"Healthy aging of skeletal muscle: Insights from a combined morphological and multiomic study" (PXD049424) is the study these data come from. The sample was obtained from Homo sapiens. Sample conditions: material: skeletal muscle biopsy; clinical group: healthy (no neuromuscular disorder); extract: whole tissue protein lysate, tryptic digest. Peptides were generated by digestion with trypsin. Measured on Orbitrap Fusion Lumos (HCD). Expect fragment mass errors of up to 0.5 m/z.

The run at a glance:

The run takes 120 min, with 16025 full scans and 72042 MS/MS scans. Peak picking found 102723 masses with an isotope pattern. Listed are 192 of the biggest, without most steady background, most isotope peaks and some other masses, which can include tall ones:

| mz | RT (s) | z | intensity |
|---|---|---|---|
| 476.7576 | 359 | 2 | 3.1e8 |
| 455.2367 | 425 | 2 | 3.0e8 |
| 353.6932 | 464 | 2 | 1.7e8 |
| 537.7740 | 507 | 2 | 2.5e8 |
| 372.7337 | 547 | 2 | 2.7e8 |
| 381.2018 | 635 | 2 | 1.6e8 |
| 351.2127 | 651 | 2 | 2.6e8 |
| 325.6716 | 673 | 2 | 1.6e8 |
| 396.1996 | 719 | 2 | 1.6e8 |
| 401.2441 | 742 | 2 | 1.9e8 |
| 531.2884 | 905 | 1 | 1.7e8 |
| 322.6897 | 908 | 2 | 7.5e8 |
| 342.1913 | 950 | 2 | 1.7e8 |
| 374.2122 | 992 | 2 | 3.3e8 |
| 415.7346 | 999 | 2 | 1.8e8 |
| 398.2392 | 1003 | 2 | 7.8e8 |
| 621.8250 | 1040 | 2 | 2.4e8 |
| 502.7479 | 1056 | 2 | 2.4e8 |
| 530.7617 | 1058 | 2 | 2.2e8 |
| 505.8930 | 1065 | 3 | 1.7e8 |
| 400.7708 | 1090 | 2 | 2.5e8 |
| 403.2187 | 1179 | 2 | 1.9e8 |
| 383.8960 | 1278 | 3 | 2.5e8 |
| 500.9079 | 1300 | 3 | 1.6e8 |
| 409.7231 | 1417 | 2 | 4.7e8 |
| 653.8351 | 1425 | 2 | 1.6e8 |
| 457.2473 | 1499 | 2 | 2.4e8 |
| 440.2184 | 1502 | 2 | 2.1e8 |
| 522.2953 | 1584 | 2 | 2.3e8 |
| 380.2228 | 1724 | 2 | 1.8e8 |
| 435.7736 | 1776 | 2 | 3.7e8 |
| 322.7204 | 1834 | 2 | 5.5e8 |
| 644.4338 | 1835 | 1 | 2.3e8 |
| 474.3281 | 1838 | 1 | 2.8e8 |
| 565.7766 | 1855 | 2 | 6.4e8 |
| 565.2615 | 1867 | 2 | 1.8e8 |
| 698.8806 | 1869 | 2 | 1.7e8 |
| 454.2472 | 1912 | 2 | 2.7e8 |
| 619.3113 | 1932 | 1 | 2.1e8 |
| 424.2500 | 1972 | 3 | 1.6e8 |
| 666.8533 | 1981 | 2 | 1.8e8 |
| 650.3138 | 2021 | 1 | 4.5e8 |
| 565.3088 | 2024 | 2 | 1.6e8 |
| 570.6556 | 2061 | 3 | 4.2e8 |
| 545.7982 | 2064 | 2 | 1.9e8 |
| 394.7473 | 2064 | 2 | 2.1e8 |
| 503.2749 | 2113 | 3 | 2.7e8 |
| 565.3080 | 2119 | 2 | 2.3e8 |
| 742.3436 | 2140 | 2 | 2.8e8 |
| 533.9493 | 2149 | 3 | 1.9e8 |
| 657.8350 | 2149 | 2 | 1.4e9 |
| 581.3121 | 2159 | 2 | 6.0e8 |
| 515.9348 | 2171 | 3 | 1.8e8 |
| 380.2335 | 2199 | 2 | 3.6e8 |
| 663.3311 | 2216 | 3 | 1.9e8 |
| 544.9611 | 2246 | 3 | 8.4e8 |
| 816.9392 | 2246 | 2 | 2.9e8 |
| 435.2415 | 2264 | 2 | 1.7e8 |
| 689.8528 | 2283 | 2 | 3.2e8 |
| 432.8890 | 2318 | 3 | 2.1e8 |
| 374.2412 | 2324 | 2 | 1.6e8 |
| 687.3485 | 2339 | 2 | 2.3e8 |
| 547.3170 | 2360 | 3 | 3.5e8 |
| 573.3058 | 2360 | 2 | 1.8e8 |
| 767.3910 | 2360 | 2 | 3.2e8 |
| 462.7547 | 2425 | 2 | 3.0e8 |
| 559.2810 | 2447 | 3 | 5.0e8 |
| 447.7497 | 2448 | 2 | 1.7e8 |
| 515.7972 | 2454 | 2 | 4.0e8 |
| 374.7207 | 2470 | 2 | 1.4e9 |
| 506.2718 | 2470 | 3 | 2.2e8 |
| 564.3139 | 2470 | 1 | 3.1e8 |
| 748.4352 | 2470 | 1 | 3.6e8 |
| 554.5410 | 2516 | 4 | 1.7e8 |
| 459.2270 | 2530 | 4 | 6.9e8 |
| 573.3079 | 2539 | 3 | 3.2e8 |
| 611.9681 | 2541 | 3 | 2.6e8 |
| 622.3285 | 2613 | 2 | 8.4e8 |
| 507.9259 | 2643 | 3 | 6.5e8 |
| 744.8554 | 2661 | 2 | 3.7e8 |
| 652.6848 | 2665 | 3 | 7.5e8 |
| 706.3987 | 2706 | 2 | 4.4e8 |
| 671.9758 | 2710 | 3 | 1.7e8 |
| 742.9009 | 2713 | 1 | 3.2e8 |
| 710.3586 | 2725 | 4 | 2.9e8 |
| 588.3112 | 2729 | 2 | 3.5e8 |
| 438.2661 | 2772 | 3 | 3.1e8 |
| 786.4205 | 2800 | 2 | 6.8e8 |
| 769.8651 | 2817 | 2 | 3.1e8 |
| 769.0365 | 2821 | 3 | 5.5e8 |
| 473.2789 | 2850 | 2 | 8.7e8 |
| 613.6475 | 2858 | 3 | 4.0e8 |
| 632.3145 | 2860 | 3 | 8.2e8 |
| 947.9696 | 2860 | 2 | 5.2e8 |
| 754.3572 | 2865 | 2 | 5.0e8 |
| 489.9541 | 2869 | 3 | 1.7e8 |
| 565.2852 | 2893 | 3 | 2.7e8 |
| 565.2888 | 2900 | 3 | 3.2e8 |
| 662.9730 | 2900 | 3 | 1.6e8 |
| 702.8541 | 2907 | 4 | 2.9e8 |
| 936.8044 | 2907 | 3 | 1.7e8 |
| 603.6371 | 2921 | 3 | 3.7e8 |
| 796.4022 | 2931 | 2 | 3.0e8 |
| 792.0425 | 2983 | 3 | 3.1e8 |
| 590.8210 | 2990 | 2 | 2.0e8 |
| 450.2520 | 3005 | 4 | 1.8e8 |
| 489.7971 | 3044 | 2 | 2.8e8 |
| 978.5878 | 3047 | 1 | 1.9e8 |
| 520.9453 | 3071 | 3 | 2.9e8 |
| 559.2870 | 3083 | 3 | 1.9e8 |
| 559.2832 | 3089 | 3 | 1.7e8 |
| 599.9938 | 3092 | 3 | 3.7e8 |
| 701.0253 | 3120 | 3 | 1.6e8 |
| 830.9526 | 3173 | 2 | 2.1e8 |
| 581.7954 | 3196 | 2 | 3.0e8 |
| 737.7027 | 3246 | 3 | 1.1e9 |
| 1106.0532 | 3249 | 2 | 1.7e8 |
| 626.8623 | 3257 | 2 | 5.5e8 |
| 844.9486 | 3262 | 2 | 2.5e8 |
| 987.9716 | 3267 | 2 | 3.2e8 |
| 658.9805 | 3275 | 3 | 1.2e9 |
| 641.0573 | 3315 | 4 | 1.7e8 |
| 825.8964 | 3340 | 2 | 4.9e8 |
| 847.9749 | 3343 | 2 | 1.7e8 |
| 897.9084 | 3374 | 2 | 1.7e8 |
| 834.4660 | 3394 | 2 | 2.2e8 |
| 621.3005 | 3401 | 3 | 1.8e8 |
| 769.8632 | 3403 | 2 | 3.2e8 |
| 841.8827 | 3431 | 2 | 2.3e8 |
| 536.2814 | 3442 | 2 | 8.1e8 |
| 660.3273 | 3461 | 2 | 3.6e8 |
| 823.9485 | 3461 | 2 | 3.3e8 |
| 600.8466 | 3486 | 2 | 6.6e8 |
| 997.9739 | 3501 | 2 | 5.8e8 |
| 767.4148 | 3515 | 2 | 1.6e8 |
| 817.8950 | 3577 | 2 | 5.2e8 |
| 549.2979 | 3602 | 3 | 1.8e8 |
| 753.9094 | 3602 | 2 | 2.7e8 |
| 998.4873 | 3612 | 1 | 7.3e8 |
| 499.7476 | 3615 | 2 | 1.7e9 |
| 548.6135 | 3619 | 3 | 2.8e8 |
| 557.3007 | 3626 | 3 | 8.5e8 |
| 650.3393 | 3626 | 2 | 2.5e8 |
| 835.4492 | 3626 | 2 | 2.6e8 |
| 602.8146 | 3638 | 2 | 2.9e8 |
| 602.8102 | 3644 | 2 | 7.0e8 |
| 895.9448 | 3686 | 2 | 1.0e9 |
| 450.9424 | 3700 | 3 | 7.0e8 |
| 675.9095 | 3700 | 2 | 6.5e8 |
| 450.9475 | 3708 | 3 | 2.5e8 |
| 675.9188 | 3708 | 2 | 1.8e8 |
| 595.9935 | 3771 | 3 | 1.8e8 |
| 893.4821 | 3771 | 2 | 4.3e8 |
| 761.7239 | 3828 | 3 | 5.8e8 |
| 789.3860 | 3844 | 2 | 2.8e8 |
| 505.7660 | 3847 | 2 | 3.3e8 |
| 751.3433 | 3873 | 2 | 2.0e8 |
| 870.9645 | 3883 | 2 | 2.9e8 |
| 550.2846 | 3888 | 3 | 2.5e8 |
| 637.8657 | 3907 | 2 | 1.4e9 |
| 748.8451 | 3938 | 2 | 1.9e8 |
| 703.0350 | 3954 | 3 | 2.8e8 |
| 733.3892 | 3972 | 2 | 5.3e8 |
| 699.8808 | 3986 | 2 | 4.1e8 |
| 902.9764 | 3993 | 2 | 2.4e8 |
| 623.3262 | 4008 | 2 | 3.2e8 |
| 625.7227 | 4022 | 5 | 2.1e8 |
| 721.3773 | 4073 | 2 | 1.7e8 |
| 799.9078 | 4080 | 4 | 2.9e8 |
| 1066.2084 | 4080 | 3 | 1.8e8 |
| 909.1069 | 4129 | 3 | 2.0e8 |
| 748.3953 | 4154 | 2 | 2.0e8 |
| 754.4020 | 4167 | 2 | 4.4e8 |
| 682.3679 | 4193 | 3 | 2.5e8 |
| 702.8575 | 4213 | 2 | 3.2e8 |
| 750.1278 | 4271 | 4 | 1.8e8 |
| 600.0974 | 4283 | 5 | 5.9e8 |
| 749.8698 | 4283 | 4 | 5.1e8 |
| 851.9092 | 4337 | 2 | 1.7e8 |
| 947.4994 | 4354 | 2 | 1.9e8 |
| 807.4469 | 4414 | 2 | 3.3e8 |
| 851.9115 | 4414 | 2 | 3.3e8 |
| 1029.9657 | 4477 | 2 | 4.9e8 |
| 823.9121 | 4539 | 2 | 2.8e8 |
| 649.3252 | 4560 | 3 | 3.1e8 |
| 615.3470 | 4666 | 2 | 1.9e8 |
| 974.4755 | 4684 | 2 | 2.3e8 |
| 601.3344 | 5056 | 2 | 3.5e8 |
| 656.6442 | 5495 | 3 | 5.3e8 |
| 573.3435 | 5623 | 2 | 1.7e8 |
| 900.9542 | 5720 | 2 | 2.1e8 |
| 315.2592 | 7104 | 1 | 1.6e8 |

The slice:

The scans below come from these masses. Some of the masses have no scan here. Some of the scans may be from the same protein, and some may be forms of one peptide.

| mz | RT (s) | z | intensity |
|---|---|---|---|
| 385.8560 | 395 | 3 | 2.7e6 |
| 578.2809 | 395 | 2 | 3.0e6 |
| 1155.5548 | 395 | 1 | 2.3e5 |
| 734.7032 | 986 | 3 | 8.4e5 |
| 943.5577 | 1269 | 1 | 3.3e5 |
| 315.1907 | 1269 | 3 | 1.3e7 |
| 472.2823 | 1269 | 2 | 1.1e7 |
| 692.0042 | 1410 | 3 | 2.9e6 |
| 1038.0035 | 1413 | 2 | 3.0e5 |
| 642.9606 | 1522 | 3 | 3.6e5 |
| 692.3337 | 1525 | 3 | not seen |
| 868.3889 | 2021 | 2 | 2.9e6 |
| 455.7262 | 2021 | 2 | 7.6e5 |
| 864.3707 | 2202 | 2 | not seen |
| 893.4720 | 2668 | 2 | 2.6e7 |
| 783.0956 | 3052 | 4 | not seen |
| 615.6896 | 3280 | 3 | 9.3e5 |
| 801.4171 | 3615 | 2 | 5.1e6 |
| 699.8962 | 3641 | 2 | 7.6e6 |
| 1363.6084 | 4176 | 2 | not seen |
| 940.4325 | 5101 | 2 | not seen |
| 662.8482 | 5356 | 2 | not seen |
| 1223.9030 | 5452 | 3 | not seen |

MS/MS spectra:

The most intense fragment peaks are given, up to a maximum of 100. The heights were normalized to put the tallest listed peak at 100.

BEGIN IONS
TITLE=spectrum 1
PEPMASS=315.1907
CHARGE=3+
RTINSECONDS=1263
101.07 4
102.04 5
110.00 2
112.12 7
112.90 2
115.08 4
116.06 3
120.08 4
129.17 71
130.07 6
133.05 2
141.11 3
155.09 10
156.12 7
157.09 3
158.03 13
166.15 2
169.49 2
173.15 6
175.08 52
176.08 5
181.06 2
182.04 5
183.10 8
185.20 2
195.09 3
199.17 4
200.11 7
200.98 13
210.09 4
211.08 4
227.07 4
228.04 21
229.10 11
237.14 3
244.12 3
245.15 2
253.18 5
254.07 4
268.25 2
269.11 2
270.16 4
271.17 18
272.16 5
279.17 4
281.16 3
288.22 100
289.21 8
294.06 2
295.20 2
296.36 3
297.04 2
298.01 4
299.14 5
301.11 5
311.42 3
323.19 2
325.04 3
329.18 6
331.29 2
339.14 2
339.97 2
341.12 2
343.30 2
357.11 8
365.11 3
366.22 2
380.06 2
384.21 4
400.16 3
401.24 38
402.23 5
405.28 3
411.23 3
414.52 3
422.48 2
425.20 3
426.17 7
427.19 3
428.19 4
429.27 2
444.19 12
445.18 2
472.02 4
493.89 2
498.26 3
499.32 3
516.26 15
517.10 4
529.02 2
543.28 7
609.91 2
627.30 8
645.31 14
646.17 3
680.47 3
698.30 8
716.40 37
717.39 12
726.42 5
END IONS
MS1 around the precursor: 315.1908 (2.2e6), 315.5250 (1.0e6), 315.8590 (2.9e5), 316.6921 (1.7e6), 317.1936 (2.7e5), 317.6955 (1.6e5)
Call: VKAEDLLR
ID confidence: 0.99
Source protein: Myosin-binding protein C, slow-type (MYBPC1, Q00872)
Fragment ions:
288.22,y2
175.08,y1
401.24,y3
716.40,y6
228.04,b2
271.17,a3 or y2-NH3
516.26,y4
645.31,y5
158.03,y1-NH3
200.98,y3++
717.39,y6 M+1
543.28,b5
200.11,a2
299.14,b3
402.23,y3 M+1
428.19,b4
517.10,y4 M+1
646.17,y5 M+1

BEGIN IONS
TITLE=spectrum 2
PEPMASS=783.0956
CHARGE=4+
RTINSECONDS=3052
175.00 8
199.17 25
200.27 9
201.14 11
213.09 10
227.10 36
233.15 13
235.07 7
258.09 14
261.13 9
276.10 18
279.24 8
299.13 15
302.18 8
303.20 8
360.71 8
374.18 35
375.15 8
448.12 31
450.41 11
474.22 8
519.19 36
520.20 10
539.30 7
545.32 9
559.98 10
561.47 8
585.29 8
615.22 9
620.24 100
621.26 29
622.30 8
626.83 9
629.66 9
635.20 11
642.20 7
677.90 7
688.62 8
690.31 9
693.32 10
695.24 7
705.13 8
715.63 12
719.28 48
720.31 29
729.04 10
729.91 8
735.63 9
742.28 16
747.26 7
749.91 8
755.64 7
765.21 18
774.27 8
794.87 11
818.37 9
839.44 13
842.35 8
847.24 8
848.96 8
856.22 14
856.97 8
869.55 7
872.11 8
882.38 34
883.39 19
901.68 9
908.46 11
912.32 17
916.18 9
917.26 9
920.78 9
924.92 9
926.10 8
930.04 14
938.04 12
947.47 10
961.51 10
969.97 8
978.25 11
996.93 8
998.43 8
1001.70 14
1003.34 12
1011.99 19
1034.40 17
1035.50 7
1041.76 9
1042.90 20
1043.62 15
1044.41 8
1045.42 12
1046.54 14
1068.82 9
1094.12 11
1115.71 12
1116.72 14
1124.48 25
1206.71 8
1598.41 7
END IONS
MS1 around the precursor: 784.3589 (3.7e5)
Call: GCQRILFINNCQM(ox)TDDSEYYVTAGDEK
ID confidence: 0.99
Source protein: Myosin-binding protein C, slow-type (MYBPC1, Q00872)
Fragment ions:
620.24,y6
719.28,y7
519.19,y5
374.18,y3-NH3
882.38,y8
448.12,y4
621.26,y6 M+1
720.31,y7 M+1
1124.48,b19++
1042.90,y18++ or b18++
883.39,y8 M+1
276.10,y2
258.09,y2-H2O
1045.42,y9
978.25,b17++
520.20,y5 M+1
261.13,a3
818.37,b7
375.15,y3-NH3 M+1

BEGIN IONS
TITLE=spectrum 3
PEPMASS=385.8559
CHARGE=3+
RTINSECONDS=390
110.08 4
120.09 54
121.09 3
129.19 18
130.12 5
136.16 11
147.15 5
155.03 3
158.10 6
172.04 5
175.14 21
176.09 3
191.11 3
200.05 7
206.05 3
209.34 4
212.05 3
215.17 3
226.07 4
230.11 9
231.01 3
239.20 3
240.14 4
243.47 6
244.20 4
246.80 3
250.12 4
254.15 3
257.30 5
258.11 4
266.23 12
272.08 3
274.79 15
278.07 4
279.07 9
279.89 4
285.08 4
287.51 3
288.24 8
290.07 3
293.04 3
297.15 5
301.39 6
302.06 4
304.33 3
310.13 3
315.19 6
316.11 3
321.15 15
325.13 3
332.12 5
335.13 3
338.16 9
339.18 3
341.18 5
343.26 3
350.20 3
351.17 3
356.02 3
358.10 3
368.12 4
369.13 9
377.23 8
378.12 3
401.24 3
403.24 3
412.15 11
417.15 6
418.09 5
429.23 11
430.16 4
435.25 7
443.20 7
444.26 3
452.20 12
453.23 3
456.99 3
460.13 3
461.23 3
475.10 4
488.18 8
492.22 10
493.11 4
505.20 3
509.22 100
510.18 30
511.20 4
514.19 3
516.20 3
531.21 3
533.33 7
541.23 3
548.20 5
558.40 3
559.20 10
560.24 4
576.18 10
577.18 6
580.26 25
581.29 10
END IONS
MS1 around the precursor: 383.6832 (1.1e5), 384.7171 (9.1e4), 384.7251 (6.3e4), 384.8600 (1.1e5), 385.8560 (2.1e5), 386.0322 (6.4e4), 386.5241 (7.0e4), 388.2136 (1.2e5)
Call: AKDNFAGNYR
ID confidence: 0.99
Source protein: Myosin-binding protein C, slow-type (MYBPC1, Q00872)
Fragment ions:
509.22,y4
120.09,imm(F)
510.18,y4 M+1
580.26,y5
175.14,y1
321.15,y2-NH3
452.20,y3
136.16,imm(Y)
412.15,b4-NH3
429.23,b4
492.22,y4-NH3
576.18,b5
581.29,y5 M+1
559.20,b5-NH3
338.16,y2
315.19,b3
430.16,b4 M+1
560.24,b5-NH3 M+1
493.11,y4-NH3 M+1
453.23,y3 M+1

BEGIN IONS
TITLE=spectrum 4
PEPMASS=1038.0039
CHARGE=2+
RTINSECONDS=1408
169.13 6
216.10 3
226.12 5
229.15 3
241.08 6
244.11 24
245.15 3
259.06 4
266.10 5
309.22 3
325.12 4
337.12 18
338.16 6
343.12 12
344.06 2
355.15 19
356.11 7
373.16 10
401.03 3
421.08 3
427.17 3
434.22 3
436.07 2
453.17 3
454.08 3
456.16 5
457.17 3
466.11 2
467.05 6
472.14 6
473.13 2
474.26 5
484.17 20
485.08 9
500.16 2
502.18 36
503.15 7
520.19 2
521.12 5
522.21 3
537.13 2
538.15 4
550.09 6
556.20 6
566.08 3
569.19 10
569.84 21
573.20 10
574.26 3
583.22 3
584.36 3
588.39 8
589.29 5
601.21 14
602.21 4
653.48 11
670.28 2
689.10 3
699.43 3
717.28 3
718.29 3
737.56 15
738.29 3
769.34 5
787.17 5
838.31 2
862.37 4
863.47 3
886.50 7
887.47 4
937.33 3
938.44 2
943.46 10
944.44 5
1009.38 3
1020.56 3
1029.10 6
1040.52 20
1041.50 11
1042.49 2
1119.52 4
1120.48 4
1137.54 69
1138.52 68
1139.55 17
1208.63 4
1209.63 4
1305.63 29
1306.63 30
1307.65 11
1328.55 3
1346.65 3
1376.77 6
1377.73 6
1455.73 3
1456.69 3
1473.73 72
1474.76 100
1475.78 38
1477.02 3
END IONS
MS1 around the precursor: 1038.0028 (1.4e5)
Call: EENEVPAPAPPPEEPSKEK as its M+1 isotope
ID confidence: 0.99
Source protein: Myosin-binding protein C, slow-type (MYBPC1, Q00872)
Fragment ions:
1473.73,y14
1137.54,y10
502.18,b4
1305.63,y12
484.17,b4-H2O
1040.52,y9
355.15,b3-H2O
737.56,y14++
601.21,b5
1041.50,y9 M+1
653.48,y12++
373.16,b3
573.20,a5
569.19,y10++
943.46,y8
588.39,y5
503.15,b4 M+1
1376.77,y13
1377.73,y13 M+1
241.08,b2-H2O
944.44,y8 M+1
769.34,b7
1208.63,y11
1119.52,y10-H2O
1209.63,y11 M+1
602.21,b5 M+1
717.28,y6
583.22,b5-H2O
937.33,b9
699.43,y6-H2O
1455.73,y14-H2O
838.31,a8
670.28,a6

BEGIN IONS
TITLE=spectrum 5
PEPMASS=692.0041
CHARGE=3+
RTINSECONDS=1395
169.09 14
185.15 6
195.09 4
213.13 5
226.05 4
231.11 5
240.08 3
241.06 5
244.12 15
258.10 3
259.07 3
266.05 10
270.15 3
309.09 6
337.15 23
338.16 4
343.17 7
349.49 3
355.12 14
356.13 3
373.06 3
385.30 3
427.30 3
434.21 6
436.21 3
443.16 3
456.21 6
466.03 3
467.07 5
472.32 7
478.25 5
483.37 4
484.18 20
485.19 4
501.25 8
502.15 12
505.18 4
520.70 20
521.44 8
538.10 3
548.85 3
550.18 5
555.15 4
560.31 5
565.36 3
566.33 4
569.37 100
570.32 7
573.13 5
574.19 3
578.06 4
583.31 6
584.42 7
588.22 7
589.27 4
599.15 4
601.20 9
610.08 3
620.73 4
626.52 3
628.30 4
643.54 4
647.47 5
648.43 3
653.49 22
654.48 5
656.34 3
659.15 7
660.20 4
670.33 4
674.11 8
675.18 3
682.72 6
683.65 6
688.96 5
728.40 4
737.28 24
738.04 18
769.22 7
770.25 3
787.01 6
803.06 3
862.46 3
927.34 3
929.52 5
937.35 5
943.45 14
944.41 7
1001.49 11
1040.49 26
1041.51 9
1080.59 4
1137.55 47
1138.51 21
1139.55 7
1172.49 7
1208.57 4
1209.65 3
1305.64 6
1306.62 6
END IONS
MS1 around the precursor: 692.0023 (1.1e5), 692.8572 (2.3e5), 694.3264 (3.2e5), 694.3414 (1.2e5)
Call: EENEVPAPAPPPEEPSKEK
ID confidence: 0.98
Source protein: Myosin-binding protein C, slow-type (MYBPC1, Q00872)
Fragment ions:
569.37,y10++
1137.55,y10
1040.49,y9
737.28,y14++
653.49,y12++
1138.51,y10 M+1
520.70,y9++
484.18,b4-H2O
943.45,y8
355.12,b3-H2O
502.15,b4
1041.51,y9 M+1
601.20,b5
944.41,y8 M+1
588.22,y5
769.22,b7
787.01,y15++
1305.64,y12
688.96,y13++
241.06,b2-H2O
937.35,b9
231.11,a2
1208.57,y11
1209.65,y11 M+1
770.25,b7 M+1
258.10,y2-H2O
373.06,b3

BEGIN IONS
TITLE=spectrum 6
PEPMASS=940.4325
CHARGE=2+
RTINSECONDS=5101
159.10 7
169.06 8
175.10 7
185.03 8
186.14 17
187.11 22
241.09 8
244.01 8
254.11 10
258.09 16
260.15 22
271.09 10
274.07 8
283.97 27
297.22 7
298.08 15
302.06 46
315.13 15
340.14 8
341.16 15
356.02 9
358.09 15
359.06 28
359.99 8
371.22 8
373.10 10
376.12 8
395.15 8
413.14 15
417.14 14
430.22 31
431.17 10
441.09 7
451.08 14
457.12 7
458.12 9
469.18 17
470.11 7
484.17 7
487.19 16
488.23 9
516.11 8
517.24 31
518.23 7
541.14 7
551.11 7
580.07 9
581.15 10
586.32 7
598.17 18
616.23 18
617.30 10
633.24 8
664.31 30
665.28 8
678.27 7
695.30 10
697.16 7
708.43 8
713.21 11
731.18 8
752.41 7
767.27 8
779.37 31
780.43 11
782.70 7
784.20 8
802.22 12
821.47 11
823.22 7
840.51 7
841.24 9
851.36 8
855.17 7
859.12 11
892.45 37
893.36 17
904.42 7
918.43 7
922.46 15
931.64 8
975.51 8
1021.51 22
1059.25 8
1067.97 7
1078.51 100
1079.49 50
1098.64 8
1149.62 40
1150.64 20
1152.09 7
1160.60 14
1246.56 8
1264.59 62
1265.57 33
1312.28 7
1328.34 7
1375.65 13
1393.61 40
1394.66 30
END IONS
Call: (fo)-SGEGQEDAGELDFSGLLK
ID confidence: 0.50
Close rivals: S(fo)GEGQEDAGELDFSGLLK, probability 0.20; other, probability 0.30
Source protein: Myosin-binding protein C, slow-type (MYBPC1, Q00872), if the peptide is right
Fragment ions (best match):
1078.51,y10
1264.59,y12
1079.49,y10 M+1
302.06,b3
1393.61,y13
1149.62,y11
892.45,y8
1265.57,y12 M+1
779.37,y7
430.22,y4
517.24,y5
1394.66,y13 M+1
664.31,y6
359.06,b4
283.97,b3-H2O
1021.51,y9
260.15,y2
1150.64,y11 M+1
598.17,b6-H2O
616.23,b6
469.18,b5-H2O
893.36,y8 M+1
487.19,b5
1375.65,y13-H2O
802.22,b8
859.12,b9
780.43,y7 M+1
713.21,b7-H2O
373.10,y3
431.17,y4 M+1
841.24,b9-H2O
731.18,b7
784.20,b8-H2O
274.07,a3
1246.56,y12-H2O
665.28,y6 M+1
359.99,b4 M+1
518.23,y5 M+1

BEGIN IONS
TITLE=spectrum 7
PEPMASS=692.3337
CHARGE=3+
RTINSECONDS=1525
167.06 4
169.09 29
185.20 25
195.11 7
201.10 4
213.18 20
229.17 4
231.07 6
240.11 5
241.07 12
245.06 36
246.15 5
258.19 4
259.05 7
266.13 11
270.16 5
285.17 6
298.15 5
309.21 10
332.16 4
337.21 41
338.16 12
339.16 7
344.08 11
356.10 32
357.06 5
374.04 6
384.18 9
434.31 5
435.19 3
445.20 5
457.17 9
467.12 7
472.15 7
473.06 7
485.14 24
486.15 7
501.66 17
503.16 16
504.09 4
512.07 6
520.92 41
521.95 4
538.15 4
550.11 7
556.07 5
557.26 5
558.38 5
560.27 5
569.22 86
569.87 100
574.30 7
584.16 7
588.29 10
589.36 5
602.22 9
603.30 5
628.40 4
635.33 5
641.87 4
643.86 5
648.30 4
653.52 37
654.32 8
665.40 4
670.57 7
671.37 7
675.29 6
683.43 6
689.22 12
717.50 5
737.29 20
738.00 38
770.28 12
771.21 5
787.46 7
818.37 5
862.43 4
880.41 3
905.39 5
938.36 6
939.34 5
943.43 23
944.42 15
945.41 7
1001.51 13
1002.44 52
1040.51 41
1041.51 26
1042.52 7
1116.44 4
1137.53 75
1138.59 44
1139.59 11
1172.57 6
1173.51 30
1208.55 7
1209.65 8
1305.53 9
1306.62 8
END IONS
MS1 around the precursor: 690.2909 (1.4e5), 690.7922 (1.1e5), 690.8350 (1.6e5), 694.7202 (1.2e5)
Compared with scan 5, the neutral mass is about 0.99 Da heavier. The peaks in common include scan 5's y9++, y10, y10++, y11, y12, y12++, y13++ and y14++.
Call: EEN(deam)EVPAPAPPPEEPSKEK
ID confidence: 0.99
Source protein: Myosin-binding protein C, slow-type (MYBPC1, Q00872)
Fragment ions:
569.22,y10++
1137.53,y10
1138.59,y10 M+1
1040.51,y9
520.92,y9++
653.52,y12++
356.10,b3-H2O
1041.51,y9 M+1
485.14,b4-H2O
943.43,y8
737.29,y14++
503.16,b4
944.42,y8 M+1
241.07,b2-H2O
770.28,b7
689.22,y13++
588.29,y5
602.22,b5
1305.53,y12
1306.62,y12 M+1
259.05,b2
584.16,b5-H2O
1208.55,y11
938.36,b9
374.04,b3
231.07,a2
771.21,b7 M+1
589.36,y5 M+1
717.50,y6
258.19,y2-H2O
504.09,b4 M+1

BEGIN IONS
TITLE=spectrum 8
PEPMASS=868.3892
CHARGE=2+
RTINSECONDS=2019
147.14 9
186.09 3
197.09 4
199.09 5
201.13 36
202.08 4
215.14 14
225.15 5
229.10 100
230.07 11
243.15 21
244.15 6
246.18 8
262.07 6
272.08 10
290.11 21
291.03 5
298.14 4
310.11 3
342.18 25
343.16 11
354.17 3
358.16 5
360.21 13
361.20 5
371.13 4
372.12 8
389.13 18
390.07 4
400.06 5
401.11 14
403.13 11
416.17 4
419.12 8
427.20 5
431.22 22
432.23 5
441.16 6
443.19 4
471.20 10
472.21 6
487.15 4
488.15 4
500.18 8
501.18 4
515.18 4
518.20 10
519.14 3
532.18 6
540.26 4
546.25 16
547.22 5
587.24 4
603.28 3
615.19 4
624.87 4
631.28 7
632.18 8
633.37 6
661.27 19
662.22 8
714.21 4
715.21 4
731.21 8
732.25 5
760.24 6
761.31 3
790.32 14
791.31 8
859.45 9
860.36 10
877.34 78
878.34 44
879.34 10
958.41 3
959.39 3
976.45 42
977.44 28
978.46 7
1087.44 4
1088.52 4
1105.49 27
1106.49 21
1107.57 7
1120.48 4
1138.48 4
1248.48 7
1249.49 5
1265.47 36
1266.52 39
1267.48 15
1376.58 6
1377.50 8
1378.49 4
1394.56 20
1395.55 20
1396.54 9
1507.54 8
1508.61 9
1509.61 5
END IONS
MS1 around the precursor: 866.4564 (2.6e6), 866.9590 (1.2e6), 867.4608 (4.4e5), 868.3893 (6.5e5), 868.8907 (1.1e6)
Call: VELEC(cam)EVSEDDANVK
ID confidence: 0.99
Source protein: Myosin-binding protein C, slow-type (MYBPC1, Q00872)
Fragment ions:
229.10,b2
877.34,y8
878.34,y8 M+1
976.45,y9
201.13,a2
1265.47,y11
977.44,y9 M+1
1105.49,y10
342.18,b3
431.22,y4
1106.49,y10 M+1
1394.56,y12
1395.55,y12 M+1
661.27,y6
546.25,y5
790.32,y7
360.21,y3
471.20,b4
147.14,y1
1508.61,y13 M+1
662.22,y6 M+1
791.31,y7 M+1
1507.54,y13
246.18,y2
1377.50,y12-NH3
631.28,b5
1248.48,y11-NH3
760.24,b6
1249.49,y11-NH3 M+1
432.23,y4 M+1
547.22,y5 M+1
1087.44,y10-H2O
443.19,a4
1378.49,y12-NH3 M+1
959.39,y9-NH3
603.28,a5
761.31,b6 M+1
958.41,y9-H2O

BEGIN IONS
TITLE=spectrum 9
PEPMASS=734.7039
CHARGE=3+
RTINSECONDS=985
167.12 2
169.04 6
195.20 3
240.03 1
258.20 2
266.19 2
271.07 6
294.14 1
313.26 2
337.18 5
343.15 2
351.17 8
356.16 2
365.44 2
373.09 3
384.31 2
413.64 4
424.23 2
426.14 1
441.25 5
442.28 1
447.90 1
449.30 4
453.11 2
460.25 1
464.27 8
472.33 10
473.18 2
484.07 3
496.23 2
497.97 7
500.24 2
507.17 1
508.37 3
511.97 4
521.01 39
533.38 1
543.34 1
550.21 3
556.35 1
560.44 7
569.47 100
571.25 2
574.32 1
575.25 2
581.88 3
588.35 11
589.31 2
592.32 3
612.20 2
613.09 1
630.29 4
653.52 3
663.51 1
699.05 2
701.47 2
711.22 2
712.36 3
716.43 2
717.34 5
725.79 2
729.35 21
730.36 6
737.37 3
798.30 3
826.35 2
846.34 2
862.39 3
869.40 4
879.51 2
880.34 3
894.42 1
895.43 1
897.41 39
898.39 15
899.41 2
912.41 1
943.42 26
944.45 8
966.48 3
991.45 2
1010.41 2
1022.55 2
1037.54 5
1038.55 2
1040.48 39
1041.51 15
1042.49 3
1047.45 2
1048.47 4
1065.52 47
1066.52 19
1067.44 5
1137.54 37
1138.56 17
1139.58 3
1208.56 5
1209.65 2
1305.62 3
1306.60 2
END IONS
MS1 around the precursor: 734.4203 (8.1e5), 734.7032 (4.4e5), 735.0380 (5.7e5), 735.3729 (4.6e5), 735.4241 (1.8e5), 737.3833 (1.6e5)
Against scan 5, the neutral mass is about 128.10 Da heavier. Shared peaks include that scan's y9, y9++, y10, y10++, y11, y12, y12++ and y14++. Shifted by that mass: that scan's b5 to 729.35 (b6 here), b7 to 897.41 (b8 here), b9 to 1065.52 (b10 here).
Call: KEENEVPAPAPPPEEPSKEK
ID confidence: 0.99
Source protein: Myosin-binding protein C, slow-type (MYBPC1, Q00872)
Fragment ions:
569.47,y10++
1065.52,b10
521.01,y9++
1040.48,y9
897.41,b8
1137.54,y10
943.42,y8
729.35,b6
1066.52,b10 M+1
1138.56,y10 M+1
898.39,b8 M+1
1041.51,y9 M+1
588.35,y5
472.33,y8++
944.45,y8 M+1
730.36,b6 M+1
1208.56,y11
717.34,y6
413.64,b7++
449.30,b8++
869.40,a8
1048.47,b10-NH3
653.52,y12++
1305.62,y12
737.37,y14++
581.88,b11++
966.48,a9
712.36,b6-NH3
880.34,b8-NH3
589.31,y5 M+1
1047.45,b10-H2O
1306.60,y12 M+1
846.34,y7
1209.65,y11 M+1

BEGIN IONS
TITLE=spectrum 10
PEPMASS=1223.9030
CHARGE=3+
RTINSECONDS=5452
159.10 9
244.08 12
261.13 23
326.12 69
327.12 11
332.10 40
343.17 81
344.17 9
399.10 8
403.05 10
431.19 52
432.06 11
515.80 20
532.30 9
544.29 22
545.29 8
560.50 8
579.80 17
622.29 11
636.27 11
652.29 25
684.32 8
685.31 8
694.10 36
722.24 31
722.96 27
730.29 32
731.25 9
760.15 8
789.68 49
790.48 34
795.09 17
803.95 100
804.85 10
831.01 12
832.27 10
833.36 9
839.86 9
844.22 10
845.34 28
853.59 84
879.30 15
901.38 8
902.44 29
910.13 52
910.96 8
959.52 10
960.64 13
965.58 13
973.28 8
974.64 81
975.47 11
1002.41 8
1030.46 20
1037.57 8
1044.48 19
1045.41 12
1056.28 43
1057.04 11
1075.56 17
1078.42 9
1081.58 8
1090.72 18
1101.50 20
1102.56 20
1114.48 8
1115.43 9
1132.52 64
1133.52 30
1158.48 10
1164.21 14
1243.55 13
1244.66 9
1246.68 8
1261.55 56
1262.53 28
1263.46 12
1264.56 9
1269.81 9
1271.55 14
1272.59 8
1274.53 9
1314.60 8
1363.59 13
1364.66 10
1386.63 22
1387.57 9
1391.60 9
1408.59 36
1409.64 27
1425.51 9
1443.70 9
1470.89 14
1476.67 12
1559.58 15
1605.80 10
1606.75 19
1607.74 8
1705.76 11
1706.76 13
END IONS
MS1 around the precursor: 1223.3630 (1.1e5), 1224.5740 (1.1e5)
Call: WRPPDHIGAAGLDGYVLEYC(triox)FEGTEDWIVANK
ID confidence: 0.90
Source protein: a variant or close relative of Myosin-binding protein C, slow-type (MYBPC1, Q00872)
Fragment ions:
803.95,b15++ or b21+++
853.59,b16++
343.17,b2
974.64,b18++
326.12,b2-NH3
1132.52,y10
1261.55,y11
910.13,b17++
431.19,y4
1056.28,b19++
332.10,y3
1408.59,y12
694.10,b13++
730.29,y6
722.24,b14++
1133.52,y10 M+1
902.44,b7
1262.53,y11 M+1
845.34,y7
1409.64,y12 M+1
652.29,b5
261.13,y2
544.29,y5
1386.63,b13
1101.50,b10
515.80,b9++
1030.46,b9
1606.75,b15
1075.56,y9
579.80,b11++
1559.58,y13
1470.89,b26++
1271.55,b12
1706.76,b16 M+1
965.58,b18-H2O++
244.08,y2-NH3
432.06,y4 M+1
1705.76,b16
636.27,b12++
1158.48,b11
959.52,b8
1269.81,b22++
731.25,y6 M+1
1443.70,b14
1387.57,b13 M+1
159.10,imm(W)
1391.60,y12-NH3
1114.48,y10-H2O or y18++
545.29,y5 M+1
1607.74,b15 M+1
1272.59,b12 M+1

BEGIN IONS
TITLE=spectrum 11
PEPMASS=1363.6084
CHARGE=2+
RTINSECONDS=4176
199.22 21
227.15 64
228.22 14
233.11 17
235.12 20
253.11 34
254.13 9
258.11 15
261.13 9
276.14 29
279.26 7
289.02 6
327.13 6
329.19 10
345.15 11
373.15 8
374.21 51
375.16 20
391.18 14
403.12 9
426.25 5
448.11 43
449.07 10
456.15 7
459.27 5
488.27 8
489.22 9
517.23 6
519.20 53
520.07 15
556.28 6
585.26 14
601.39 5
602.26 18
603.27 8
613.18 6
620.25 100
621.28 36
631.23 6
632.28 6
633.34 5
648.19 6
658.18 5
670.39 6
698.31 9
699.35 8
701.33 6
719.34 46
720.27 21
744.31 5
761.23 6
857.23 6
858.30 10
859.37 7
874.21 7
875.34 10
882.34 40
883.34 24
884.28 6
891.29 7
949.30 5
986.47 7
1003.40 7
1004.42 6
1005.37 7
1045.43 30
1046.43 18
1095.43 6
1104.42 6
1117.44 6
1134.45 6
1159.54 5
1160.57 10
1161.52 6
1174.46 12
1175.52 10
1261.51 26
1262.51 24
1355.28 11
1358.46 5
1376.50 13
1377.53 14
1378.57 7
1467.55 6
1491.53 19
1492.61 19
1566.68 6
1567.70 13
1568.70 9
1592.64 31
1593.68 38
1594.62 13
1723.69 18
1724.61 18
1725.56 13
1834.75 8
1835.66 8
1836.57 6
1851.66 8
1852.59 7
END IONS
Against scan 2, the neutral mass is about 403.15 Da lighter. The peaks in common include scan 2's y2, y4, y5, y6, y7, y8 and y9.
Call: ILFINNC(cam)QMTDDSEYYVTAGDEK
ID confidence: 0.99
Source protein: Myosin-binding protein C, slow-type (MYBPC1, Q00872)
Fragment ions:
620.25,y6
227.15,b2
519.20,y5
374.21,b3
719.34,y7
448.11,y4
882.34,y8
621.28,y6 M+1
1592.64,y14
1045.43,y9
276.14,y2
1261.51,y11
1262.51,y11 M+1
883.34,y8 M+1
720.27,y7 M+1
199.22,a2
1491.53,y13
1492.61,y13 M+1
602.26,y6-H2O
1723.69,y15
1046.43,y9 M+1
1724.61,y15 M+1
520.07,y5 M+1
258.11,y2-H2O
391.18,y3
1376.50,y12
1174.46,y10
1175.52,y10 M+1
449.07,y4 M+1
858.30,b7-NH3
875.34,b7
698.31,b6-NH3
1834.75,y16-NH3
1835.66,y16-NH3 M+1
373.15,y3-H2O
1851.66,y16
1003.40,b8
986.47,b8-NH3
1852.59,y16 M+1
1117.44,b9-NH3
631.23,y11++
1134.45,b9
701.33,y7-H2O
1004.42,b8 M+1
459.27,a4
1358.46,y12-H2O
601.39,b5

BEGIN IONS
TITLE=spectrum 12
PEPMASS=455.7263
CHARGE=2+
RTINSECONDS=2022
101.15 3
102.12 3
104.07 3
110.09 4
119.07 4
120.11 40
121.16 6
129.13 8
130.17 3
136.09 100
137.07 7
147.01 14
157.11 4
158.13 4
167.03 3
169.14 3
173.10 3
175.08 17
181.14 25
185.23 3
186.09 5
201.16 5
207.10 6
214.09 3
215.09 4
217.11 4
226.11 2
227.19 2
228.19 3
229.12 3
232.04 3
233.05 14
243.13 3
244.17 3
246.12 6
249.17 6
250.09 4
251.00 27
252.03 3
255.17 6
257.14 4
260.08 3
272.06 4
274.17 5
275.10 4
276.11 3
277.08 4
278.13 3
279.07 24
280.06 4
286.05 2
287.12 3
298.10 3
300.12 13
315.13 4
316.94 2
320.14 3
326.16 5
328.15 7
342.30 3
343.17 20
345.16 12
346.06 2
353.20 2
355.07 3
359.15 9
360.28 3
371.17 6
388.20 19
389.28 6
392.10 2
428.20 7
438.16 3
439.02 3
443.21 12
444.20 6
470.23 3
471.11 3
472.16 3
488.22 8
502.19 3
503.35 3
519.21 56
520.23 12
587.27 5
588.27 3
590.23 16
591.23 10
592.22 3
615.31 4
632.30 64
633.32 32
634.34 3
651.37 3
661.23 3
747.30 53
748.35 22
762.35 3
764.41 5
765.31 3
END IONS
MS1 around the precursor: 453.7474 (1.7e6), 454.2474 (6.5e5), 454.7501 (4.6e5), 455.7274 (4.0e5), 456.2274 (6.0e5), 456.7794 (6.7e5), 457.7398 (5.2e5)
Call: YDIMNVR
ID confidence: 0.99
Source protein: Isoform 4 of Troponin T, fast skeletal muscle (TNNT3, P45378-4)
Fragment ions:
632.30,y5
519.21,y4
747.30,y6
633.32,y5 M+1
251.00,a2
279.07,b2
748.35,y6 M+1
388.20,y3
175.08,y1
520.23,y4 M+1
389.28,y3 M+1
371.17,y3-NH3
274.17,y2
257.14,y2-NH3
615.31,y5-NH3
157.11,y1-H2O
502.19,y4-NH3
104.07,imm(M)
392.10,b3

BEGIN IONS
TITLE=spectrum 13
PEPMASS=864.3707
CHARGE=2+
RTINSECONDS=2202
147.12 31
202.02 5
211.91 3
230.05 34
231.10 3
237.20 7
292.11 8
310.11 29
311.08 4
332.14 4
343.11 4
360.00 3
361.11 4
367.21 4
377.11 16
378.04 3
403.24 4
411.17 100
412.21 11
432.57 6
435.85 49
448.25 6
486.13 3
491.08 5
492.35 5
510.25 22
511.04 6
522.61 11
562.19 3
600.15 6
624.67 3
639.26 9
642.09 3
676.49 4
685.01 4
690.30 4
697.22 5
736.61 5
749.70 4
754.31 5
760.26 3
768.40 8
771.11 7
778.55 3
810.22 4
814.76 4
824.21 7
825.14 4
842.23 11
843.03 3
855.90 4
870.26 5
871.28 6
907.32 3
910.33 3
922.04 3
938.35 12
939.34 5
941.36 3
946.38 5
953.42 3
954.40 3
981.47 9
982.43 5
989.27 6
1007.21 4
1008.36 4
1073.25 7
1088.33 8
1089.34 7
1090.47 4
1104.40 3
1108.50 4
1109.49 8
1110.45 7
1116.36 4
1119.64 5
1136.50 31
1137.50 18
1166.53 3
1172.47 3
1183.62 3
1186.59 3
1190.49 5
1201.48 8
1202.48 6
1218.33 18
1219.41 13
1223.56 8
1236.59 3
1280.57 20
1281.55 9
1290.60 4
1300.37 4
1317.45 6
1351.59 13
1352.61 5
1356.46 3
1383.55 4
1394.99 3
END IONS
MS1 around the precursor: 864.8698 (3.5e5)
Call: DNFAGNYRC(triox)EVTYK
ID confidence: 0.90
Source protein: Myosin-binding protein C, slow-type (MYBPC1, Q00872)
Fragment ions:
411.17,y3
230.05,b2
147.12,y1
310.11,y2
510.25,y4
1280.57,y10
1218.33,b10
377.11,b3
1219.41,b10 M+1
1351.59,y11
938.35,b8
412.21,y3 M+1
639.26,y5
1281.55,y10 M+1
1223.56,y9
1109.49,y8
292.11,y2-H2O
1201.48,b10-NH3
1110.45,y8 M+1
1317.45,b11
448.25,b4
1202.48,b10-NH3 M+1
1352.61,y11 M+1
202.02,a2
946.38,y7
754.31,a7
939.34,b8 M+1
1300.37,b11-NH3
360.00,b3-NH3
378.04,b3 M+1

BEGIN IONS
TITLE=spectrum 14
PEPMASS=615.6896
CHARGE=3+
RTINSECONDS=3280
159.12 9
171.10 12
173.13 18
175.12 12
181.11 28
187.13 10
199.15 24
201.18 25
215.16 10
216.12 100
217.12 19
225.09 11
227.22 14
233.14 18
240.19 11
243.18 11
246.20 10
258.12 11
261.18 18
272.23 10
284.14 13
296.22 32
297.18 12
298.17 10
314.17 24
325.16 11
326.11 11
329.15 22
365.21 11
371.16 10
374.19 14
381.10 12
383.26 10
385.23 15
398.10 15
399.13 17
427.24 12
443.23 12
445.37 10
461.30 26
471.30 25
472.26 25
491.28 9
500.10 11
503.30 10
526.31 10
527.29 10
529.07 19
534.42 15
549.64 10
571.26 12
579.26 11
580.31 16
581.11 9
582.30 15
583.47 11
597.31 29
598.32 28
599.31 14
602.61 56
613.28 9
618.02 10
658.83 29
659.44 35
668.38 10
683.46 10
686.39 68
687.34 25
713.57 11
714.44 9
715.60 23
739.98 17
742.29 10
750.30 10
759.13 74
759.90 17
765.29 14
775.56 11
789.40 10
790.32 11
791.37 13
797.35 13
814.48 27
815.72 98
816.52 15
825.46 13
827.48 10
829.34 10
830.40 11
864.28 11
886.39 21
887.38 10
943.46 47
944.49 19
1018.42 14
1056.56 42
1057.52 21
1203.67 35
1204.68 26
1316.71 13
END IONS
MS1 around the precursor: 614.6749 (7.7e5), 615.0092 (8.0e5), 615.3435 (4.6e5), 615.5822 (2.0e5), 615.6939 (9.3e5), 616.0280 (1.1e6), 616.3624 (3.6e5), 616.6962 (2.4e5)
Call: SQLSILFIEKPQGGTVK
ID confidence: 0.99
Source protein: Myosin-binding protein C, slow-type (MYBPC1, Q00872)
Fragment ions:
216.12,b2
815.72,y15++
759.13,y14++
686.39,y7
602.61,y11++
943.46,y9
1056.56,y10
1203.67,y11
658.83,y12++
814.48,y8
461.30,y5
1204.68,y11 M+1
687.34,y7 M+1
715.60,y13++
329.15,b3
1057.52,y10 M+1
944.49,y9 M+1
529.07,y10++
580.31,b10++
1316.71,y12
246.20,y2
789.40,b7
668.38,y7-H2O

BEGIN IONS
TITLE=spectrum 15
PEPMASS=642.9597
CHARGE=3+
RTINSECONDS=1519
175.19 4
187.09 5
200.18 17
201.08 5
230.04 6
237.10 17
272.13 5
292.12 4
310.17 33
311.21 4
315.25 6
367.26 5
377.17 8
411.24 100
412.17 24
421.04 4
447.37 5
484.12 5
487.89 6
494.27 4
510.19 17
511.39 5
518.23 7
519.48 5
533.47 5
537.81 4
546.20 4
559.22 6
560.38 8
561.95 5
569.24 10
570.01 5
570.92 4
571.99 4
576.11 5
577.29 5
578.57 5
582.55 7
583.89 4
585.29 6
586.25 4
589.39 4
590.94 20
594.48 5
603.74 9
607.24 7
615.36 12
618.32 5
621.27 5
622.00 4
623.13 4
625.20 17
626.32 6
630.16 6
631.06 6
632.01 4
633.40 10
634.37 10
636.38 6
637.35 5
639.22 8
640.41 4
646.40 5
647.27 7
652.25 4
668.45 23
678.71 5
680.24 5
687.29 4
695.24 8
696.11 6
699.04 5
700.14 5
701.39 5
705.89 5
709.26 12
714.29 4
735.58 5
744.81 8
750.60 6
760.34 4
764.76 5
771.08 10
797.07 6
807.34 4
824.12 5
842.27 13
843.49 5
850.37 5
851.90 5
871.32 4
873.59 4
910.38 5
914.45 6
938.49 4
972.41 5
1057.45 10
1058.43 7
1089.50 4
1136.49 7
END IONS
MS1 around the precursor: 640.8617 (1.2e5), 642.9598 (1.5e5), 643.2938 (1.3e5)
Compared with scan 13, the neutral mass is about 199.13 Da heavier. Recurring here: that scan's y2, y3 and y4. Moved by the same mass: that scan's b4 to 647.27 (b6 here).
Call: AKDNFAGNYRC(triox)EVTYK
ID confidence: 0.85
Close rivals: other, probability 0.15
Source protein: Myosin-binding protein C, slow-type (MYBPC1, Q00872)
Fragment ions:
411.24,y3
310.17,y2
510.19,y4
200.18,b2
709.26,b12++
569.24,b10++
603.74,y9-NH3++ or y9-H2O++
560.38,b10-H2O++
647.27,b6
315.25,b3
559.22,b5-NH3
687.29,b7-NH3
292.12,y2-H2O

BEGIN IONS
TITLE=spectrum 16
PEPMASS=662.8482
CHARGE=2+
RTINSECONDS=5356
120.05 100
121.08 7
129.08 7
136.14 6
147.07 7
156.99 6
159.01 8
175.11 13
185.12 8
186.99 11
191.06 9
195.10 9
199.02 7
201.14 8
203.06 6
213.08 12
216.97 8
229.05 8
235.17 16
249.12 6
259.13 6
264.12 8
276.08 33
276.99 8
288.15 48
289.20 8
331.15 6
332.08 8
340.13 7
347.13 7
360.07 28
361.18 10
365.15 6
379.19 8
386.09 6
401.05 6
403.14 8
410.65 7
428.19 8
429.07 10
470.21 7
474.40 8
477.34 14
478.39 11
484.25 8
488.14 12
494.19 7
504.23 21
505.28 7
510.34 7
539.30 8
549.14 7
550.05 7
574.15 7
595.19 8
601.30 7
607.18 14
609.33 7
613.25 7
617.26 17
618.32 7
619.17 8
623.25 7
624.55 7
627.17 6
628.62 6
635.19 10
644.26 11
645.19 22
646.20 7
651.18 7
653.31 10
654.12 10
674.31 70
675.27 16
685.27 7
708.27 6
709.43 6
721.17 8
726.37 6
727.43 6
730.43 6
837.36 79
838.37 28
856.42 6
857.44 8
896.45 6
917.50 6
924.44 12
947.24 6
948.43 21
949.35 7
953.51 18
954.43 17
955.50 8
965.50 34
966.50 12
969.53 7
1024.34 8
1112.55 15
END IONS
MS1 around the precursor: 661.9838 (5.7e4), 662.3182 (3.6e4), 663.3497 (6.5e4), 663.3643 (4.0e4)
Call: (fo)-IAFQYGITDLR
ID confidence: 0.85
Close rivals: other, probability 0.15
Source protein: Myosin-binding protein C, slow-type (MYBPC1, Q00872) (or a close relative)
Fragment ions:
120.05,imm(F)
837.36,y7
674.31,y6
288.15,y2
965.50,y8
360.07,b3
838.37,y7 M+1
504.23,y4
948.43,y8-NH3
617.26,y5
675.27,y6 M+1
1112.55,y9
175.11,y1
966.50,y8 M+1
488.14,b4
213.08,b2
361.18,b3 M+1
195.10,b2-H2O
403.14,y3
185.12,a2
332.08,a3
623.25,a5
949.35,y8-NH3 M+1
505.28,y4 M+1
470.21,b4-H2O
618.32,y5 M+1
651.18,b5
136.14,imm(Y)
708.27,b6

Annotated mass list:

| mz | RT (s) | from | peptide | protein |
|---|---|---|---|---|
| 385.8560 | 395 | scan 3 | AKDNFAGNYR | MYBPC1 |
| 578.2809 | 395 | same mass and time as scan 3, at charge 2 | AKDNFAGNYR | MYBPC1 |
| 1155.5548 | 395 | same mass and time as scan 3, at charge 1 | AKDNFAGNYR | MYBPC1 |
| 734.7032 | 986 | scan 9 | KEENEVPAPAPPPEEPSKEK | MYBPC1 |
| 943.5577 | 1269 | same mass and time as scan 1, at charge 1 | VKAEDLLR | MYBPC1 |
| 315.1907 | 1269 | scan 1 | VKAEDLLR | MYBPC1 |
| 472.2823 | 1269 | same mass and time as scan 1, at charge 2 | VKAEDLLR | MYBPC1 |
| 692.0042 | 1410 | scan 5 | EENEVPAPAPPPEEPSKEK | MYBPC1 |
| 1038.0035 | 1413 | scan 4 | EENEVPAPAPPPEEPSKEK as its M+1 isotope | MYBPC1 |
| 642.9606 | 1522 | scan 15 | AKDNFAGNYRC(triox)EVTYK | MYBPC1 |
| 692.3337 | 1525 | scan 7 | EEN(deam)EVPAPAPPPEEPSKEK | MYBPC1 |
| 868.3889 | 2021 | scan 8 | VELEC(cam)EVSEDDANVK | MYBPC1 |
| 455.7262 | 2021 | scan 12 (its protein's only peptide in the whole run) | YDIMNVR | TNNT3 (rests on one peptide) |
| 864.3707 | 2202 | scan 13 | DNFAGNYRC(triox)EVTYK | MYBPC1 |
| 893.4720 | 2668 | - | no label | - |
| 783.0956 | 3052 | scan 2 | GCQRILFINNCQM(ox)TDDSEYYVTAGDEK | MYBPC1 |
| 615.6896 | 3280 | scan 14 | SQLSILFIEKPQGGTVK | MYBPC1 |
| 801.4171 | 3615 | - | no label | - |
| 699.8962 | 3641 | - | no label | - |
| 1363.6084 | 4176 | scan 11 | ILFINNC(cam)QMTDDSEYYVTAGDEK | MYBPC1 |
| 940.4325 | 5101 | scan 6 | (fo)-SGEGQEDAGELDFSGLLK (only a guess) | MYBPC1, if the peptide is right |
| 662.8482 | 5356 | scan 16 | (fo)-IAFQYGITDLR | MYBPC1 (or a close relative) |
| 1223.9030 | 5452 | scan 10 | WRPPDHIGAAGLDGYVLEYC(triox)FEGTEDWIVANK | a variant or close relative of MYBPC1 |

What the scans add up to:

- Scans 1, 2, 3, 4, 5, 7, 8, 9, 10, 11, 13, 14, 15 and 16: 12 peptides of Myosin-binding protein C, slow-type (MYBPC1, Q00872) or of its close relatives. Scan 6 may belong here too.